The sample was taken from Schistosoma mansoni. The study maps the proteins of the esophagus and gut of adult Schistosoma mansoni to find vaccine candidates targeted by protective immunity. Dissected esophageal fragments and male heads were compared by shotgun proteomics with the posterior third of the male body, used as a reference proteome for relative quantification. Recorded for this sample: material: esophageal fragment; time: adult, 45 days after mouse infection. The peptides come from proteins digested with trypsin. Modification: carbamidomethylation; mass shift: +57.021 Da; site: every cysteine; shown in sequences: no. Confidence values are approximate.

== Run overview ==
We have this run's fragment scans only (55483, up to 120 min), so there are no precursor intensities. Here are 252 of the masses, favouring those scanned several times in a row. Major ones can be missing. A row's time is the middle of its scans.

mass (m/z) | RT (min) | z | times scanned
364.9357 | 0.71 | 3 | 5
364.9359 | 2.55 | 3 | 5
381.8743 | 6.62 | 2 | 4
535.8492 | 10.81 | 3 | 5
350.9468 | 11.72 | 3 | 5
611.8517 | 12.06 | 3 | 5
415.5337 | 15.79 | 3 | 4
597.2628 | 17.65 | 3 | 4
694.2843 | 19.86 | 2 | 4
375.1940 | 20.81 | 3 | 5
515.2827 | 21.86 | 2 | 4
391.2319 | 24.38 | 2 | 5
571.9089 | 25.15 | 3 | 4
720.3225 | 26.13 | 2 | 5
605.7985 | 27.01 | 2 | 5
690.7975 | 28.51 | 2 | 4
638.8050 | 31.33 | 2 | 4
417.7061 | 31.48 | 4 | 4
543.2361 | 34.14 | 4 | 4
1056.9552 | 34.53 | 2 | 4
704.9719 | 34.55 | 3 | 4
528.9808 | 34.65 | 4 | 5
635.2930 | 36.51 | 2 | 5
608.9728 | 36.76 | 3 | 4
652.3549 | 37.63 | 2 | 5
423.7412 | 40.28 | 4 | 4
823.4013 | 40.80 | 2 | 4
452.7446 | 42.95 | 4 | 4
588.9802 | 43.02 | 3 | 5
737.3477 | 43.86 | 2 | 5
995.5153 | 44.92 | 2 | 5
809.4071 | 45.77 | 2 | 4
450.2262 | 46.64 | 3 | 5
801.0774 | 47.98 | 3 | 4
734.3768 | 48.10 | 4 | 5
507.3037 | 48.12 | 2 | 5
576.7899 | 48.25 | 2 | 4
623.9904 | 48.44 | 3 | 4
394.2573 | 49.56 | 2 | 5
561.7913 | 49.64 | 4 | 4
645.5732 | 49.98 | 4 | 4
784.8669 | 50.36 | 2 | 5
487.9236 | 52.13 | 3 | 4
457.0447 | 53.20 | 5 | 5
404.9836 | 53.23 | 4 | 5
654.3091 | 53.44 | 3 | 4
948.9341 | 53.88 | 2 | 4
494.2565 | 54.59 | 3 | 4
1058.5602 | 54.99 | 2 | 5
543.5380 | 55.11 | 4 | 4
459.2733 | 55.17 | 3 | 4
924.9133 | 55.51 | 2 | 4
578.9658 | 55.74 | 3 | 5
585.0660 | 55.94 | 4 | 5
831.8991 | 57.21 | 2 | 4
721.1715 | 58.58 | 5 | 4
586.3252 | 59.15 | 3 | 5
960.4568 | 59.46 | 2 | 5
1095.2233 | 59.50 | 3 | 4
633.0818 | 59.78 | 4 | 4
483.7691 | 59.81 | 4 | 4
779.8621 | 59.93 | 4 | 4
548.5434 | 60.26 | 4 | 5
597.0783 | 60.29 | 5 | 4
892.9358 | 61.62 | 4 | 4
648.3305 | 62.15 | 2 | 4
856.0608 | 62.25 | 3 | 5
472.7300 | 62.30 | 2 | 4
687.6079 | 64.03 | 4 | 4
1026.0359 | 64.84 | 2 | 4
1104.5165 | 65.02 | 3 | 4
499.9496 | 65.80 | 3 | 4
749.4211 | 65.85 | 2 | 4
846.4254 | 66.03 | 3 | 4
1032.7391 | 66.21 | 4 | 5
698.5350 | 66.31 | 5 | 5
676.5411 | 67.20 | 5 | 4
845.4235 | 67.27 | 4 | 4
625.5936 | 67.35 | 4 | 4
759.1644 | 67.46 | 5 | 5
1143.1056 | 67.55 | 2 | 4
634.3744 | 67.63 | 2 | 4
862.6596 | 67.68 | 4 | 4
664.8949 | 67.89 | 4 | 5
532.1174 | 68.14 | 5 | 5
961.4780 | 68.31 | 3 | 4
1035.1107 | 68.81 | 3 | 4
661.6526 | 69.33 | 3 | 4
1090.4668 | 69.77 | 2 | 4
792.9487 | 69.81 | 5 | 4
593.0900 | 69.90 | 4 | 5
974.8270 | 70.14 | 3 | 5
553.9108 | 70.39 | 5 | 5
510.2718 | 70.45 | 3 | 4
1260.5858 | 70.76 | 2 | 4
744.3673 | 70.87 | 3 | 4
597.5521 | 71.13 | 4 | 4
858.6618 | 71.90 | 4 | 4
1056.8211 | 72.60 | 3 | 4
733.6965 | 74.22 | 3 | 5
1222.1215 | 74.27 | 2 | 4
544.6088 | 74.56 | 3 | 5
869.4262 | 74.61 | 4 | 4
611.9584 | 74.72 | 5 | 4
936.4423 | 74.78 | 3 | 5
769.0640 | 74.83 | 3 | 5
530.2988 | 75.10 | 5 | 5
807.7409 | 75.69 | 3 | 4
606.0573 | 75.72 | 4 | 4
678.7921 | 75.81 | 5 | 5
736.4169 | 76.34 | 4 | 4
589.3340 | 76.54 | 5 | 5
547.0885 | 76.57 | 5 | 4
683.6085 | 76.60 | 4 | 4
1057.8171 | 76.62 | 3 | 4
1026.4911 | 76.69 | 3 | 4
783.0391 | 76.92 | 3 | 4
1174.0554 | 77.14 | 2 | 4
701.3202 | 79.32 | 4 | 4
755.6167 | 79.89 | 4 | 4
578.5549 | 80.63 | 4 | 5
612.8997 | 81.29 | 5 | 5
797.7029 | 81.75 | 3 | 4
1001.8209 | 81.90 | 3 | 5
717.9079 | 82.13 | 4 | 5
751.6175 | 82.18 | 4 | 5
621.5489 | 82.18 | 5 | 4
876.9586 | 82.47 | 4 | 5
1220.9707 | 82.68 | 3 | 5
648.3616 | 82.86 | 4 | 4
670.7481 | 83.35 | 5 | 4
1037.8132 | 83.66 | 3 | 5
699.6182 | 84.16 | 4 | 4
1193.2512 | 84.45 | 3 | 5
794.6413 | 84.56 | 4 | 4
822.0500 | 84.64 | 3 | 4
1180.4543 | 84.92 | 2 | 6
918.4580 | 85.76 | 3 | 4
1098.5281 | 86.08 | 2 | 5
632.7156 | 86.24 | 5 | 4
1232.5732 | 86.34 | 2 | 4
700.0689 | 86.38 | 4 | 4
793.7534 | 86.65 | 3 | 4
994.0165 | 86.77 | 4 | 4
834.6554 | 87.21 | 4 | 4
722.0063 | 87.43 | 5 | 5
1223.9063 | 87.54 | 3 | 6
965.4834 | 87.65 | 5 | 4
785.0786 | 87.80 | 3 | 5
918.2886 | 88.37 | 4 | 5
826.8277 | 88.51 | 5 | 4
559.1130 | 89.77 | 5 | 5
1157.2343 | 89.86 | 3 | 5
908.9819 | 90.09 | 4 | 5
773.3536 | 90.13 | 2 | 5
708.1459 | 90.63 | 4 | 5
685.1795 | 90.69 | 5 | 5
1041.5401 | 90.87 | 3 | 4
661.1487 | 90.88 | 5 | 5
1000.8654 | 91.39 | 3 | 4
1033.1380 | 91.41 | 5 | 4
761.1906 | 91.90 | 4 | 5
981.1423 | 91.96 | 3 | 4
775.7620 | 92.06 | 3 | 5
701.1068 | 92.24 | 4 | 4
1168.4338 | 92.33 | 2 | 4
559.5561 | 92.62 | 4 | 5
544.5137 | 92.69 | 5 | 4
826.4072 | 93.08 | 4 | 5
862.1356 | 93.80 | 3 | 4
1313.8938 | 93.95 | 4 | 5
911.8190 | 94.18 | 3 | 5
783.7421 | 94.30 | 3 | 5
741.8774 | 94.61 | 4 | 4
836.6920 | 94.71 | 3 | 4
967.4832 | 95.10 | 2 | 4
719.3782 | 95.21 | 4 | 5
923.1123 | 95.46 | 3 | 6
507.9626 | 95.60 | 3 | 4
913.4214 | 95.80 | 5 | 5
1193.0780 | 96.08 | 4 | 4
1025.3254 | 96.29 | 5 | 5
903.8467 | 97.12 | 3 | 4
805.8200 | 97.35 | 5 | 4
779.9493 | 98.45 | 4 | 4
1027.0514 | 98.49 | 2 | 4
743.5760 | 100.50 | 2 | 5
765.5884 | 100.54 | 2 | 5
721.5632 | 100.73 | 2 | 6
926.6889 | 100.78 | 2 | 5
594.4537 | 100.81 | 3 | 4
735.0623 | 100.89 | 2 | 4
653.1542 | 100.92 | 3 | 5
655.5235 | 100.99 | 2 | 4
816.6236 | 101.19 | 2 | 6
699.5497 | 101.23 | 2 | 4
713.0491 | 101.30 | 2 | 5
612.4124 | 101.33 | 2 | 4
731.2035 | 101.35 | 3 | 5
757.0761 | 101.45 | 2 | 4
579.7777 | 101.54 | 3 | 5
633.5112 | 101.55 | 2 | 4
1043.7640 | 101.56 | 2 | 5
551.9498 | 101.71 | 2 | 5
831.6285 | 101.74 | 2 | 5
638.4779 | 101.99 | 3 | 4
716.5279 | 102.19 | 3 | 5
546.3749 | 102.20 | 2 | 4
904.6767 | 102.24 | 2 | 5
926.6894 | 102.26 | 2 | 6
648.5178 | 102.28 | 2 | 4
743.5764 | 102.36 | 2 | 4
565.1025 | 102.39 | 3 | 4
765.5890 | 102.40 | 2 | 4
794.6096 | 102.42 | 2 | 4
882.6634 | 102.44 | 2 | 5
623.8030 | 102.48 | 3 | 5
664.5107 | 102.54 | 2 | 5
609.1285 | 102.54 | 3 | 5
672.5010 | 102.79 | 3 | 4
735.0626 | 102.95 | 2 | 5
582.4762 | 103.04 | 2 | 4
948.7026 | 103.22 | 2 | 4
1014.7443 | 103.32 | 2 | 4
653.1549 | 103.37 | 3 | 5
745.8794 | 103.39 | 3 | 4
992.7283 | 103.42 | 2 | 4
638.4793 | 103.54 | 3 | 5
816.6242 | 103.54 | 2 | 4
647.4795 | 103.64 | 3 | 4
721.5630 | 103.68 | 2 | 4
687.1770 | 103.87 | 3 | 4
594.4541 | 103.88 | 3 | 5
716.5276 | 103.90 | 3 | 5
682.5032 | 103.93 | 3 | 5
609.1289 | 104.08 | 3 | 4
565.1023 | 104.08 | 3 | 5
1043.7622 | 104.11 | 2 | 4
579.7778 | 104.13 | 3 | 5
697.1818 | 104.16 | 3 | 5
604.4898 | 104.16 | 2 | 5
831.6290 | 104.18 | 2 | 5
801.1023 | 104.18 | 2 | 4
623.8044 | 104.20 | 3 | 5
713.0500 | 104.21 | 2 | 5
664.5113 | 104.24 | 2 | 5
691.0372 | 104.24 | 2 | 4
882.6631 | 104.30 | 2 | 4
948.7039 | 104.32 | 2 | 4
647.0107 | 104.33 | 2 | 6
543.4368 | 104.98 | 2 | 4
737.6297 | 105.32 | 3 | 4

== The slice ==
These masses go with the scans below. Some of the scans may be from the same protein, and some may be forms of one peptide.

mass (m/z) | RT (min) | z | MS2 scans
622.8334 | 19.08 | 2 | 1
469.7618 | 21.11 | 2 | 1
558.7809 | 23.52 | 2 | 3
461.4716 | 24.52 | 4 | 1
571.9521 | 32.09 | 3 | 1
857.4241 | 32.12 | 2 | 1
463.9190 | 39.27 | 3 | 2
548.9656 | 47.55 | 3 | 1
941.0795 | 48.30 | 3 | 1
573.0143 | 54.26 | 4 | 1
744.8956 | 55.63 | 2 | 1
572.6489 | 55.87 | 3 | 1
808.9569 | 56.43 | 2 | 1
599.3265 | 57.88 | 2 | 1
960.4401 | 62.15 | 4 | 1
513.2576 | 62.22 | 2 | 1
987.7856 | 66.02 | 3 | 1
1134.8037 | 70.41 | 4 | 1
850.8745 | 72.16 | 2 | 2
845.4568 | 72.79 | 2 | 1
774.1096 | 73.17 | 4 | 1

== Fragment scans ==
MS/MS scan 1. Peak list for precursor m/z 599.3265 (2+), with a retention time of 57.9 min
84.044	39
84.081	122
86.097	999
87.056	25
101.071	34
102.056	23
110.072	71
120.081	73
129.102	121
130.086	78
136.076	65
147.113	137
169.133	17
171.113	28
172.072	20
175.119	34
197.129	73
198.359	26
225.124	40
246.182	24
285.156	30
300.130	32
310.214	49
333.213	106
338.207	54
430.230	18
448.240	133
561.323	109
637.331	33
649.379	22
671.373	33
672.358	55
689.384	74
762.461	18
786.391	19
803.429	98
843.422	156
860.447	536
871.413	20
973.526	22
Interpretation: [Gln->pyro-Glu]-QLIGNQLDSVK (very strong, 99%)
From: Complexin, putative (A0A3Q0KFR3)
Peak annotations: a1+ at 84.044, K-NH3 immonium at 84.081, L/I immonium at 86.097, N immonium at 87.056, Q immonium at 101.071, y1-H2O+ at 129.102, y1-NH3+ at 130.086, y1+ at 147.113, internal IG at 171.113, internal GN at 172.072, a2+ at 197.129, b2+ at 225.124, y2+ at 246.182, internal IGN at 285.156, internal GNQ at 300.130, a3+ at 310.214, y3+ at 333.213, b3+ at 338.207, y4-H2O+ at 430.230, y4+ at 448.240, y5+ at 561.323, b6+ at 637.331, y6-H2O+ at 671.373, y6-NH3+ at 672.358, y6+ at 689.384, y7+ at 803.429, y8-NH3+ at 843.422, y8+ at 860.447, y9+ at 973.526

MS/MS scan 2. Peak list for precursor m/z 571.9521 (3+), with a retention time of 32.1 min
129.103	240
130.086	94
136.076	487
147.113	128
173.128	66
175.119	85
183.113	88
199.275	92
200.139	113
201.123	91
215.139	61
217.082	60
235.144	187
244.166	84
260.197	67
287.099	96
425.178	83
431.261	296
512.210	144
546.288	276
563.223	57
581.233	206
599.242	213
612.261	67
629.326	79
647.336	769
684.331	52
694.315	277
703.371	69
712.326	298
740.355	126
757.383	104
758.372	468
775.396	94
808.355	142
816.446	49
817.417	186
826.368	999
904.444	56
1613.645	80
Interpretation: ATDHSSINIQTN[Deamidated]GNLK (very strong, 98%)
From: Elongation of very long chain fatty acids protein (A0A3Q0KFV6)
Peak annotations: y1-H2O+ at 129.103, y1-NH3+ at 130.086, y1+ at 147.113, internal SI-CO at 173.128, internal SI-H2O at 183.113, internal SI at 201.123, internal TD at 217.082, y2+ at 260.197, internal N[Deamidated]GN at 287.099, b4+ at 425.178, y4+ at 431.261, b5+ at 512.210, y5+ at 546.288, b6-H2O+ at 581.233, b6+ at 599.242, y6-H2O+ at 629.326, y6+ at 647.336, a7+ at 684.331, b7-H2O+ at 694.315, b7+ at 712.326, y7-H2O+ at 757.383, y7-NH3+ at 758.372, y7+ at 775.396, b8-H2O+ at 808.355, b8+ at 826.368

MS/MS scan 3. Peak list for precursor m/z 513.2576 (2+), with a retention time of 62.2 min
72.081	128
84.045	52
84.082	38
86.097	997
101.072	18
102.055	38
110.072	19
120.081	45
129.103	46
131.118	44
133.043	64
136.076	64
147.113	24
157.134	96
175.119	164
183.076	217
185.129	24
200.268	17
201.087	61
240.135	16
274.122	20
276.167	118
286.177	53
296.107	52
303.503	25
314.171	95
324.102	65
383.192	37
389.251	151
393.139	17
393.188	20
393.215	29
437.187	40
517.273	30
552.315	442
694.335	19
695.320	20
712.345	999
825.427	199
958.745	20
Interpretation: [Acetyl]-SALCYLTR (very strong, 99%)
From: 6-pyruvoyltetrahydropterin synthase (G4M0A6)
Peak annotations: L/I immonium at 86.097, a1+ at 102.055, C(cam) immonium at 133.043, Y immonium at 136.076, internal AL-CO at 157.134, y1+ at 175.119, b2-H2O+ at 183.076, internal AL at 185.129, b2+ at 201.087, internal LC at 274.122, y2+ at 276.167, a3+ at 286.177, internal CY-CO at 296.107, b3+ at 314.171, internal CY at 324.102, y3+ at 389.251, internal LCY at 437.187, y4+ at 552.315, y5-H2O+ at 694.335, y5-NH3+ at 695.320, y5+ at 712.345, y6+ at 825.427

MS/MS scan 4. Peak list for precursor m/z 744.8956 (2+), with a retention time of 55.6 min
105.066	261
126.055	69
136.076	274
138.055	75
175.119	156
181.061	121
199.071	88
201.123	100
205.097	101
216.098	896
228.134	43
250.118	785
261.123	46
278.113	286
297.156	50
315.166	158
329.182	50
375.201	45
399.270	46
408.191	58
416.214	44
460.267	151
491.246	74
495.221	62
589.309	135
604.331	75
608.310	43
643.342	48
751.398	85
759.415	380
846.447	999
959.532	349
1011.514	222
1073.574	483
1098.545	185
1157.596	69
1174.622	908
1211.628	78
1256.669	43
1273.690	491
Interpretation: SQVTNLSGIEWVR (very strong, 99%)
From: Glycine amidinotransferase (A0A3Q0KNU0)
Peak annotations: y1+ at 175.119, b2-NH3+ at 199.071, internal VT at 201.123, b2+ at 216.098, internal QV at 228.134, b3-H2O+ at 297.156, b3+ at 315.166, internal QVT at 329.182, b4+ at 416.214, y3+ at 460.267, y4+ at 589.309, b6+ at 643.342, y6+ at 759.415, y7+ at 846.447, y8+ at 959.532, b10-H2O+ at 1011.514, y9+ at 1073.574, y10-NH3+ at 1157.596, y10+ at 1174.622, y11-NH3+ at 1256.669, y11+ at 1273.690

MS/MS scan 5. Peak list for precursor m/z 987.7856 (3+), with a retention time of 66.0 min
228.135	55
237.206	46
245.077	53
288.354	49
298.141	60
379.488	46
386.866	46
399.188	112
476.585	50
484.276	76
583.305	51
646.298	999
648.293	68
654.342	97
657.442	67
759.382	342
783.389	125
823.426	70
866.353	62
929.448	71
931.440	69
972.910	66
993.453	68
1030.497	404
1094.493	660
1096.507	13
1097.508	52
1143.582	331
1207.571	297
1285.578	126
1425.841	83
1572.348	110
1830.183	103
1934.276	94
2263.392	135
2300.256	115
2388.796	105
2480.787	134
Interpretation: TPAELAAEANEADDENILTSM[Oxidation]LPENMR (strong, 90%)
From: Complexin, putative (A0A3Q0KFR3)
Peak annotations: internal NI at 228.135, internal DE at 245.077, internal PAE at 298.141, b4+ at 399.188, b6+ at 583.305, y5+ at 646.298, b7+ at 654.342, y6+ at 759.382, b8+ at 783.389, y8-CH4SO+ at 929.448, y8+ at 993.453, y9-CH4SO+ at 1030.497, y9+ at 1094.493, b11+ at 1097.508, y10-CH4SO+ at 1143.582, y10+ at 1207.571

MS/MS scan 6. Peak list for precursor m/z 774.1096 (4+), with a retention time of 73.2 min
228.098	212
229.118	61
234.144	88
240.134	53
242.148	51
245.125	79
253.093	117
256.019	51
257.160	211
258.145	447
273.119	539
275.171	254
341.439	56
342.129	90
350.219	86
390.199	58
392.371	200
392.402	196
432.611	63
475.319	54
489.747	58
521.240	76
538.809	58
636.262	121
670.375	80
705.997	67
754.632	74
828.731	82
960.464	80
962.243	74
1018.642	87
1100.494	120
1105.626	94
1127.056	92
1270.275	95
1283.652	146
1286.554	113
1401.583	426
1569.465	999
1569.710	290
Interpretation: QSTPFTHRLSLTDLESSEDQHYMDQK (weak, 60%); or anything else (weak, 40%)
From: non-specific serine/threonine protein kinase (A0A3Q0KR10), if the peptide is right
Peak annotations: y2-H2O+ at 257.160, y2-NH3+ at 258.145, y2+ at 275.171, y3+ at 390.199, y4+ at 521.240

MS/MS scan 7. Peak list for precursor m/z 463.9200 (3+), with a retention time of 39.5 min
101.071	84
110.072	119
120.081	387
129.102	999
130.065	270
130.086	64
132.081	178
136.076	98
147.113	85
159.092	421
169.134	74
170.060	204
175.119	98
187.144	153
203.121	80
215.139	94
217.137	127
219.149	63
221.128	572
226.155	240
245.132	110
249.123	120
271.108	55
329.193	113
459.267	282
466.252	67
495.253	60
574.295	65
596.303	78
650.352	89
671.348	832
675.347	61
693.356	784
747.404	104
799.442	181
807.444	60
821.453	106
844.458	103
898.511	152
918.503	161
Interpretation: WTIAPKPTNFSK (strong, 90%)
From: Glycine amidinotransferase (A0A3Q0KNU0)
Peak annotations: F immonium at 120.081, y1-H2O+ at 129.102, y1-NH3+ at 130.086, y1+ at 147.113, W immonium at 159.092, y4+ at 495.253, y5+ at 596.303, y6-H2O+ at 675.347, y6+ at 693.356, y7+ at 821.453, y8+ at 918.503

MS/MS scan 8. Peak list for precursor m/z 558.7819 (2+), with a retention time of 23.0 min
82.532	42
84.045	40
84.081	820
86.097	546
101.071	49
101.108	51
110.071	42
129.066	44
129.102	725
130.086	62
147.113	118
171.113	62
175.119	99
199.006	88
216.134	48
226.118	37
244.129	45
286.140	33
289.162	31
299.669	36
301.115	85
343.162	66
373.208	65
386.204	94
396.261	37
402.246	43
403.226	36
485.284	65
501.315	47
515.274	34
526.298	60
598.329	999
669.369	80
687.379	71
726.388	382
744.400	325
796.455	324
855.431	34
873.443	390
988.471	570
Interpretation: KDEGEGVLGGR (strong, 90%)
From: Complexin, putative (A0A3Q0KFR3)
Peak annotations: E-H2O immonium at 84.045, K-NH3 immonium at 84.081, L/I immonium at 86.097, a1+ at 101.108, internal LG at 171.113, y1+ at 175.119, a2+ at 216.134, b2-H2O+ at 226.118, b2+ at 244.129, internal EGV at 286.140, y3+ at 289.162, internal GEGV at 343.162, y4+ at 402.246, y5+ at 501.315, y7-H2O+ at 669.369, y7+ at 687.379, y8-H2O+ at 726.388, y8+ at 744.400, y9-H2O+ at 855.431, y9+ at 873.443, y10+ at 988.471

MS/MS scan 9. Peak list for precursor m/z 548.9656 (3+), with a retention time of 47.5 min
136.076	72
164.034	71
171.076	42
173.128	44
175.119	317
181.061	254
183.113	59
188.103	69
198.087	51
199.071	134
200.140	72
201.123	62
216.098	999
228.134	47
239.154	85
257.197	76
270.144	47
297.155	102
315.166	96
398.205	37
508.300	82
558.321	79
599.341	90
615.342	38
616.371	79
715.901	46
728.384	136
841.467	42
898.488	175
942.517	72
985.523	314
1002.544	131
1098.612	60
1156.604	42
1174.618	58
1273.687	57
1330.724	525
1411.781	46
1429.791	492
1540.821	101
Relative to scan 4, this peptide measures about 156.10 Da heavier. Shared peaks include that scan's b2+, b3+ and y1+. Moved by the same mass: scan 4's y3+ to 616.371 (y4+ here), y7+ to 1002.544 (y8+ here), y10+ to 1330.724 (y11+ here), y11+ to 1429.791 (y12+ here).
Interpretation: SQVTNLSGIEWVRR (very strong, 99%)
From: Glycine amidinotransferase (A0A3Q0KNU0)
Peak annotations: internal VT-CO at 173.128, y1+ at 175.119, internal VT-H2O at 183.113, a2+ at 188.103, b2-H2O+ at 198.087, b2-NH3+ at 199.071, internal QV-CO at 200.140, internal VT at 201.123, b2+ at 216.098, internal QV at 228.134, b3-H2O+ at 297.155, b3+ at 315.166, b4-H2O+ at 398.205, y9++ at 558.321, y4-NH3+ at 599.341, y10++ at 615.342, y4+ at 616.371, y5-NH3+ at 728.384, y6-NH3+ at 841.467, y7-NH3+ at 898.488, y8-NH3+ at 985.523, y8+ at 1002.544, y9-NH3+ at 1098.612, y11+ at 1330.724, y12-H2O+ at 1411.781, y12+ at 1429.791, y13-NH3+ at 1540.821

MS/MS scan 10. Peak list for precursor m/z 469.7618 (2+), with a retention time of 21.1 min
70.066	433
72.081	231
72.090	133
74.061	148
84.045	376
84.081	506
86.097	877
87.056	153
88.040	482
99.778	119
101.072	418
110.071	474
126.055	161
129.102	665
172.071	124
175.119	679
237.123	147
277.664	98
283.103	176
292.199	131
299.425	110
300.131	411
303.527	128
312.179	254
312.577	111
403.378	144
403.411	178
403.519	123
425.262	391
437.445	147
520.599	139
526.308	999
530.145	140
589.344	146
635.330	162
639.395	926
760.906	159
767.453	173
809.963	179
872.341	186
Interpretation: NGQLTIHR (very strong, 99%)
From: glutamine--fructose-6-phosphate transaminase (isomerizing) (A0A3Q0KML9)
Peak annotations: T immonium at 74.061, Q-NH3 immonium at 84.045, L/I immonium at 86.097, a1+ at 87.056, Q immonium at 101.072, H immonium at 110.071, b2+ at 172.071, y1+ at 175.119, b3-NH3+ at 283.103, b3+ at 300.131, y2+ at 312.179, y3+ at 425.262, y4+ at 526.308, y5+ at 639.395, y6+ at 767.453

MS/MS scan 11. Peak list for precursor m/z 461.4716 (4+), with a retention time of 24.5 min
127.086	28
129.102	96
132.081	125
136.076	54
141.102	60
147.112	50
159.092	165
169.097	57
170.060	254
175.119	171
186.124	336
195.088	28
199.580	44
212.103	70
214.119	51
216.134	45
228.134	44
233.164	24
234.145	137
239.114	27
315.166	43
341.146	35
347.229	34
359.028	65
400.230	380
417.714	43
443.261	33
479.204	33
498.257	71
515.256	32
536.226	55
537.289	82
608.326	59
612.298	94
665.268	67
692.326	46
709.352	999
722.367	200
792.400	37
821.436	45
Interpretation: WATHGEPNEVNAHPQR (strong, 90%)
From: glutamine--fructose-6-phosphate transaminase (isomerizing) (A0A3Q0KML9)
Peak annotations: W immonium at 159.092, y1+ at 175.119, internal EPN at 341.146, y3+ at 400.230, y4+ at 537.289, y5+ at 608.326, y6+ at 722.367, y7+ at 821.436

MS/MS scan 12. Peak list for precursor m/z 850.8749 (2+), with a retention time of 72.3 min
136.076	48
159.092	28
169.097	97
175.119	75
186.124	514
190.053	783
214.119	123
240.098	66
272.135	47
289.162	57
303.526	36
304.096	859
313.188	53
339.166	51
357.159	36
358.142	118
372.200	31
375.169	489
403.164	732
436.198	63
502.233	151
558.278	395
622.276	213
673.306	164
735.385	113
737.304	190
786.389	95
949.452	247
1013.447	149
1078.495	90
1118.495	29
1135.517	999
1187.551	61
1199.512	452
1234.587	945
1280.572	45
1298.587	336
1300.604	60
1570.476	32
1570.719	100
Interpretation: [Acetyl]-M[Oxidation]NVVGEYIDWM[Oxidation]NR (very strong, 99%)
From: Elongation of very long chain fatty acids protein (A0A3Q0KFV6)
Peak annotations: Y immonium at 136.076, W immonium at 159.092, y1+ at 175.119, internal NV-CO at 186.124, b1+ at 190.053, internal NV at 214.119, b2-CH4SO+ at 240.098, y2-NH3+ at 272.135, y2+ at 289.162, b2+ at 304.096, internal NVV at 313.188, b3-CH4SO+ at 339.166, y3-CH4SO+ at 372.200, a3+ at 375.169, b3+ at 403.164, y3+ at 436.198, b4+ at 502.233, y4-CH4SO+ at 558.278, y4+ at 622.276, y5-CH4SO+ at 673.306, y5+ at 737.304, y6-CH4SO+ at 786.389, y7-CH4SO+ at 949.452, y7+ at 1013.447, y8-CH4SO+ at 1078.495, y9-CH4SO+ at 1135.517, y9+ at 1199.512, y10-CH4SO+ at 1234.587, y10-H2O+ at 1280.572, y10+ at 1298.587

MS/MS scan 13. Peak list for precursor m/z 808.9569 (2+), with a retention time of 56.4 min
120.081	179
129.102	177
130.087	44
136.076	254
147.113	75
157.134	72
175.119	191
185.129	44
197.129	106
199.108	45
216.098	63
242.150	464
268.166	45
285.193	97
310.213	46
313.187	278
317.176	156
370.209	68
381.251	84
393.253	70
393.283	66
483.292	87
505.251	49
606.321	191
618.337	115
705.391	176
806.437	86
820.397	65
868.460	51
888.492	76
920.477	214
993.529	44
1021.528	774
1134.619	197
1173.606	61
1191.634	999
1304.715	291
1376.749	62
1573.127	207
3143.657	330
Interpretation: GALALGITNTVGSSISR (strong, 90%)
From: glutamine--fructose-6-phosphate transaminase (isomerizing) (A0A3Q0KML9)
Peak annotations: internal AL-CO at 157.134, y1+ at 175.119, internal AL at 185.129, internal TN at 216.098, b3+ at 242.150, a4+ at 285.193, b4+ at 313.187, b6+ at 483.292, y6+ at 606.321, y7+ at 705.391, y8+ at 806.437, y9+ at 920.477, y10+ at 1021.528, y11+ at 1134.619, y12+ at 1191.634, y13+ at 1304.715

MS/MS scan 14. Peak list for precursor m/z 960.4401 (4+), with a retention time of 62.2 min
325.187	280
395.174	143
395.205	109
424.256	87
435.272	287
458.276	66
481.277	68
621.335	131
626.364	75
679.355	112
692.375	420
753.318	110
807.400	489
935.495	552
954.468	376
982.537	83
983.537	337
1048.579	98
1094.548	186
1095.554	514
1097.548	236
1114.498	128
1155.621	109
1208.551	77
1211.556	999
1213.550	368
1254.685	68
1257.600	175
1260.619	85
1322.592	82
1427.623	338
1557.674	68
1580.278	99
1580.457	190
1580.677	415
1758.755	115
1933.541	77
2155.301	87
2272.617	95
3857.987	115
Interpretation: DEPINVGLSDEHNPDYGKVTTESEPCFDAADFIR isolated at M+1 (moderate, 80%); or anything else (very weak, 20%)
From: Glycine amidinotransferase (A0A3Q0KNU0), if the peptide is right
Peak annotations: internal PIN at 325.187, internal PINV at 424.256, y3+ at 435.272, internal PINVG at 481.277, y5+ at 621.335, y6+ at 692.375, y7+ at 807.400, y8+ at 954.468, y9+ at 1114.498, y10+ at 1211.556, y11-H2O+ at 1322.592, y12+ at 1427.623, y15+ at 1758.755

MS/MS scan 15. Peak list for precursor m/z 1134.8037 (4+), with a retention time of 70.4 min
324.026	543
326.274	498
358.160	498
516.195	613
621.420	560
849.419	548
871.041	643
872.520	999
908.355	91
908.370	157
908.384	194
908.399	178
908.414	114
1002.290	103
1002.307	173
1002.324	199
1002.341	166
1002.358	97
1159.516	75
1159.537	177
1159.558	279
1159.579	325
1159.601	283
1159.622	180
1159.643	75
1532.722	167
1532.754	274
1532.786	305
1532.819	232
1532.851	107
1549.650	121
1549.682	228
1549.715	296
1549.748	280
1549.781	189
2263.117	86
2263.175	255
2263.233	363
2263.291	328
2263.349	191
Interpretation: no confident match

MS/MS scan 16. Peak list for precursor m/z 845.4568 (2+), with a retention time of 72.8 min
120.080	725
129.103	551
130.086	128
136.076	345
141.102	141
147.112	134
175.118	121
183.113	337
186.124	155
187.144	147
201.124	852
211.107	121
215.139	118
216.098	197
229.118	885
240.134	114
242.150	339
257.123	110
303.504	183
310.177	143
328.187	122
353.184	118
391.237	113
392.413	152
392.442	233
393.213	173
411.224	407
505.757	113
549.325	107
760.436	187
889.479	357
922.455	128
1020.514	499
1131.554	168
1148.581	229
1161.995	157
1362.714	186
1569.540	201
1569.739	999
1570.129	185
Interpretation: EVVTLQMELQQIMK (strong, 90%)
From: glutamine--fructose-6-phosphate transaminase (isomerizing) (A0A3Q0KML9)
Peak annotations: y1-H2O+ at 129.103, y1-NH3+ at 130.086, y1+ at 147.112, internal TL-CO at 187.144, a2+ at 201.124, b2-H2O+ at 211.107, internal TL at 215.139, b2+ at 229.118, internal LQ at 242.150, internal QQ at 257.123, b3-H2O+ at 310.177, b3+ at 328.187, y3+ at 391.237, b4-H2O+ at 411.224, y6+ at 760.436, y7+ at 889.479, y8+ at 1020.514, y9-NH3+ at 1131.554, y9+ at 1148.581, y11+ at 1362.714

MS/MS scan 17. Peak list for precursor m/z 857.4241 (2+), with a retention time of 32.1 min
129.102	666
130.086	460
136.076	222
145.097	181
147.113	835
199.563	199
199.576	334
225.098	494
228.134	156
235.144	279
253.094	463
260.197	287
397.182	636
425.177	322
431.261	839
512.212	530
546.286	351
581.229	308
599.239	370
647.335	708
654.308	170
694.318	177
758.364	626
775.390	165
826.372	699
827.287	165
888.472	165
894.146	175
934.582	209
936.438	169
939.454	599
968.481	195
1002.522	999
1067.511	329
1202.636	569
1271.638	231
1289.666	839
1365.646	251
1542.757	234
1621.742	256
The same neutral mass as scan 2, at another charge and at about the same time. The peaks in common include scan 2's b6+, b8+, y1+, y2+, y4+, y5+, y6+ and y7+.
Interpretation: ATDHSSINIQTN[Deamidated]GNLK (very strong, 99%)
From: Elongation of very long chain fatty acids protein (A0A3Q0KFV6)
Peak annotations: y1-H2O+ at 129.102, y1-NH3+ at 130.086, a2+ at 145.097, y1+ at 147.113, internal HS at 225.098, internal IN at 228.134, internal DH at 253.094, y2+ at 260.197, a4+ at 397.182, b4+ at 425.177, y4+ at 431.261, b5+ at 512.212, y5+ at 546.286, b6-H2O+ at 581.229, b6+ at 599.239, y6+ at 647.335, b7-H2O+ at 694.318, y7-NH3+ at 758.364, y7+ at 775.390, b8+ at 826.372, y8+ at 888.472, b9+ at 939.454, y9+ at 1002.522, b10+ at 1067.511, y11+ at 1202.636, y12+ at 1289.666

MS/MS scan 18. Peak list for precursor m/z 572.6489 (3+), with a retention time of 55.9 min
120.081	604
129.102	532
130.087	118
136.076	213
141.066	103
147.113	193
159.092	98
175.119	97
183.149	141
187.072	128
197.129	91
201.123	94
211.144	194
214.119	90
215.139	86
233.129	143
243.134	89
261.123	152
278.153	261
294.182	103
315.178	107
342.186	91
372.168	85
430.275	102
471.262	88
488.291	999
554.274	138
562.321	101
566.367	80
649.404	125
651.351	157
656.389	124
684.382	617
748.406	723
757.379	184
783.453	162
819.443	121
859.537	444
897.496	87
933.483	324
Interpretation: KAGWQIVNAPYPLMK (very strong, 99%)
From: Glycine amidinotransferase (A0A3Q0KNU0)
Peak annotations: b3-H2O++ at 120.081, y1-H2O+ at 129.102, y1-NH3+ at 130.087, Y immonium at 136.076, y1+ at 147.113, W immonium at 159.092, internal PL-CO at 183.149, internal PL at 211.144, internal VN at 214.119, y2-NH3+ at 261.123, y2+ at 278.153, internal PLM at 342.186, internal GWQ at 372.168, y4-NH3+ at 471.262, y4+ at 488.291, b5-NH3+ at 554.274, y5+ at 651.351, a6+ at 656.389, b6+ at 684.382, y6+ at 748.406, b7+ at 783.453, y7+ at 819.443, b8+ at 897.496, y8+ at 933.483

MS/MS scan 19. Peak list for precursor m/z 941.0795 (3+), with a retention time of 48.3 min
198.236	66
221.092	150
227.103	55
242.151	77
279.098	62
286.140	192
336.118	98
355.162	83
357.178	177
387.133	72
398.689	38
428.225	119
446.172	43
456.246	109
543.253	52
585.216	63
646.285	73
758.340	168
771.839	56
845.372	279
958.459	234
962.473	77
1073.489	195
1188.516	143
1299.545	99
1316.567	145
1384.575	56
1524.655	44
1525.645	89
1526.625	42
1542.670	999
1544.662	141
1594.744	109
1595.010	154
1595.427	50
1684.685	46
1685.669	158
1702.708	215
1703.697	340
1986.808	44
Interpretation: GYDSAGLAVDAVCPEQDDLSTNDGSHK (strong, 90%)
From: glutamine--fructose-6-phosphate transaminase (isomerizing) (A0A3Q0KML9)
Peak annotations: b2+ at 221.092, internal PE at 227.103, internal AGL at 242.151, internal YD at 279.098, internal AVD at 286.140, b3+ at 336.118, internal PEQ at 355.162, internal AVDA at 357.178, internal CPE at 387.133, y4+ at 428.225, internal DAVC at 446.172, y5+ at 543.253, internal PEQDD at 585.216, b7-H2O+ at 646.285, y7+ at 758.340, y14++ at 771.839, y8+ at 845.372, y9+ at 958.459, y10+ at 1073.489, y11+ at 1188.516, y12-NH3+ at 1299.545, y12+ at 1316.567, y14-H2O+ at 1524.655, y14-NH3+ at 1525.645, y14+ at 1542.670, y15-H2O+ at 1684.685, y15-NH3+ at 1685.669, y15+ at 1702.708, y15+ 13C at 1703.697

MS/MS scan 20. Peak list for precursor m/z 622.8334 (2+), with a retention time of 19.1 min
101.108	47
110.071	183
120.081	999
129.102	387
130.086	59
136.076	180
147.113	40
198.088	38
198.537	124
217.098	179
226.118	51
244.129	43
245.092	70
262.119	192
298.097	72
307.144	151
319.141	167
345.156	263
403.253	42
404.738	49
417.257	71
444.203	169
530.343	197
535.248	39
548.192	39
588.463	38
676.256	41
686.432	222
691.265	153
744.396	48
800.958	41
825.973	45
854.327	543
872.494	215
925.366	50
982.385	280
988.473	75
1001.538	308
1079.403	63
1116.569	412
Against scan 8, this peptide measures about 128.10 Da heavier. The peaks in common include that scan's b2+. Moved by the same mass: that scan's y3+ to 417.257 (y4+ here), y4+ to 530.343 (y5+ here), y8+ to 872.494 (y9+ here), y9+ to 1001.538 (y10+ here), y10+ to 1116.569 (y11+ here).
Interpretation: KDEGEGVLGGRK (very strong, 99%)
From: Complexin, putative (A0A3Q0KFR3)
Peak annotations: a1+ at 101.108, y1-H2O+ at 129.102, y1-NH3+ at 130.086, y1+ at 147.113, b2-H2O+ at 226.118, b2+ at 244.129, y4+ at 417.257, y5+ at 530.343, y7+ at 686.432, y9+ at 872.494, y10+ at 1001.538, y11+ at 1116.569

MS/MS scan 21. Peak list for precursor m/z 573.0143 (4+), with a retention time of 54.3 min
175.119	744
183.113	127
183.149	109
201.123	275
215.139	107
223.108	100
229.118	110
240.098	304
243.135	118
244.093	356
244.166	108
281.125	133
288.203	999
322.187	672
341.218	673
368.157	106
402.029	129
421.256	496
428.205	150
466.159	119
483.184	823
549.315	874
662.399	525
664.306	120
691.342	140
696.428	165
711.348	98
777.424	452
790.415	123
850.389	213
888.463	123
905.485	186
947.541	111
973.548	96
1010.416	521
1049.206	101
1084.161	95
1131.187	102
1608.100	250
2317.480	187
Interpretation: FKYANSIGGGFHCWTCDIR (strong, 90%)
From: Glycine amidinotransferase (A0A3Q0KNU0)
Peak annotations: y1+ at 175.119, y2+ at 288.203, y5+ at 664.306, b6+ at 711.348, y6+ at 850.389, y7+ at 1010.416

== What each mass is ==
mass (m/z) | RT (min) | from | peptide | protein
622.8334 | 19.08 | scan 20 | KDEGEGVLGGRK | Complexin, putative (A0A3Q0KFR3)
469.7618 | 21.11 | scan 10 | NGQLTIHR | glutamine--fructose-6-phosphate transaminase (isomerizing) (A0A3Q0KML9)
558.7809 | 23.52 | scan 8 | KDEGEGVLGGR | Complexin, putative (A0A3Q0KFR3)
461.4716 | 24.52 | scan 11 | WATHGEPNEVNAHPQR | glutamine--fructose-6-phosphate transaminase (isomerizing) (A0A3Q0KML9)
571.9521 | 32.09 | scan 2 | ATDHSSINIQTN[Deamidated]GNLK | Elongation of very long chain fatty acids protein (A0A3Q0KFV6)
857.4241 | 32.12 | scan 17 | ATDHSSINIQTN[Deamidated]GNLK | Elongation of very long chain fatty acids protein (A0A3Q0KFV6)
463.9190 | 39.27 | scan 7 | WTIAPKPTNFSK | Glycine amidinotransferase (A0A3Q0KNU0)
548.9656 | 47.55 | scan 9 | SQVTNLSGIEWVRR | Glycine amidinotransferase (A0A3Q0KNU0)
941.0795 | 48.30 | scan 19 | GYDSAGLAVDAVCPEQDDLSTNDGSHK | glutamine--fructose-6-phosphate transaminase (isomerizing) (A0A3Q0KML9)
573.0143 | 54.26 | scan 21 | FKYANSIGGGFHCWTCDIR | Glycine amidinotransferase (A0A3Q0KNU0)
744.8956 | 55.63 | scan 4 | SQVTNLSGIEWVR | Glycine amidinotransferase (A0A3Q0KNU0)
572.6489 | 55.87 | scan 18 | KAGWQIVNAPYPLMK | Glycine amidinotransferase (A0A3Q0KNU0)
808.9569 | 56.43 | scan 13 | GALALGITNTVGSSISR | glutamine--fructose-6-phosphate transaminase (isomerizing) (A0A3Q0KML9)
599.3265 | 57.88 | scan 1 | [Gln->pyro-Glu]-QLIGNQLDSVK | Complexin, putative (A0A3Q0KFR3)
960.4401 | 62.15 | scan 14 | DEPINVGLSDEHNPDYGKVTTESEPCFDAADFIR isolated at M+1 (uncertain) | Glycine amidinotransferase (A0A3Q0KNU0), if the peptide is right
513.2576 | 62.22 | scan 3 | [Acetyl]-SALCYLTR | 6-pyruvoyltetrahydropterin synthase (G4M0A6)
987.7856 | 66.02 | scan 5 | TPAELAAEANEADDENILTSM[Oxidation]LPENMR | Complexin, putative (A0A3Q0KFR3)
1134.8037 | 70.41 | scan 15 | unassigned | -
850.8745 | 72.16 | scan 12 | [Acetyl]-M[Oxidation]NVVGEYIDWM[Oxidation]NR | Elongation of very long chain fatty acids protein (A0A3Q0KFV6)
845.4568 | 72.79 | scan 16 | EVVTLQMELQQIMK | glutamine--fructose-6-phosphate transaminase (isomerizing) (A0A3Q0KML9)
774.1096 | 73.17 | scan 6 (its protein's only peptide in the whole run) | QSTPFTHRLSLTDLESSEDQHYMDQK (uncertain) | non-specific serine/threonine protein kinase (A0A3Q0KR10), if the peptide is right (rests on one peptide)

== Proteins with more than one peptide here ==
- Scans 1, 5, 8 and 20: 4 peptides of Complexin, putative (A0A3Q0KFR3). These scans cover residues 8-18, 25-36 and 103-129 of its 153 residues.
- Scans 2, 12 and 17: 2 peptides of Elongation of very long chain fatty acids protein (A0A3Q0KFV6). These scans cover residues 1-13 and 270-285 of its 288 residues.
- Scans 4, 7, 9, 18 and 21: 5 peptides of Glycine amidinotransferase (A0A3Q0KNU0). These scans cover residues 195-206, 253-266, 316-330 and 379-397 of its 416 residues. Scan 14 may belong here too.
- Scans 10, 11, 13, 16 and 19: 5 peptides of glutamine--fructose-6-phosphate transaminase (isomerizing) (A0A3Q0KML9). These scans cover residues 34-60, 104-119, 308-315, 325-338 and 460-476 of its 701 residues.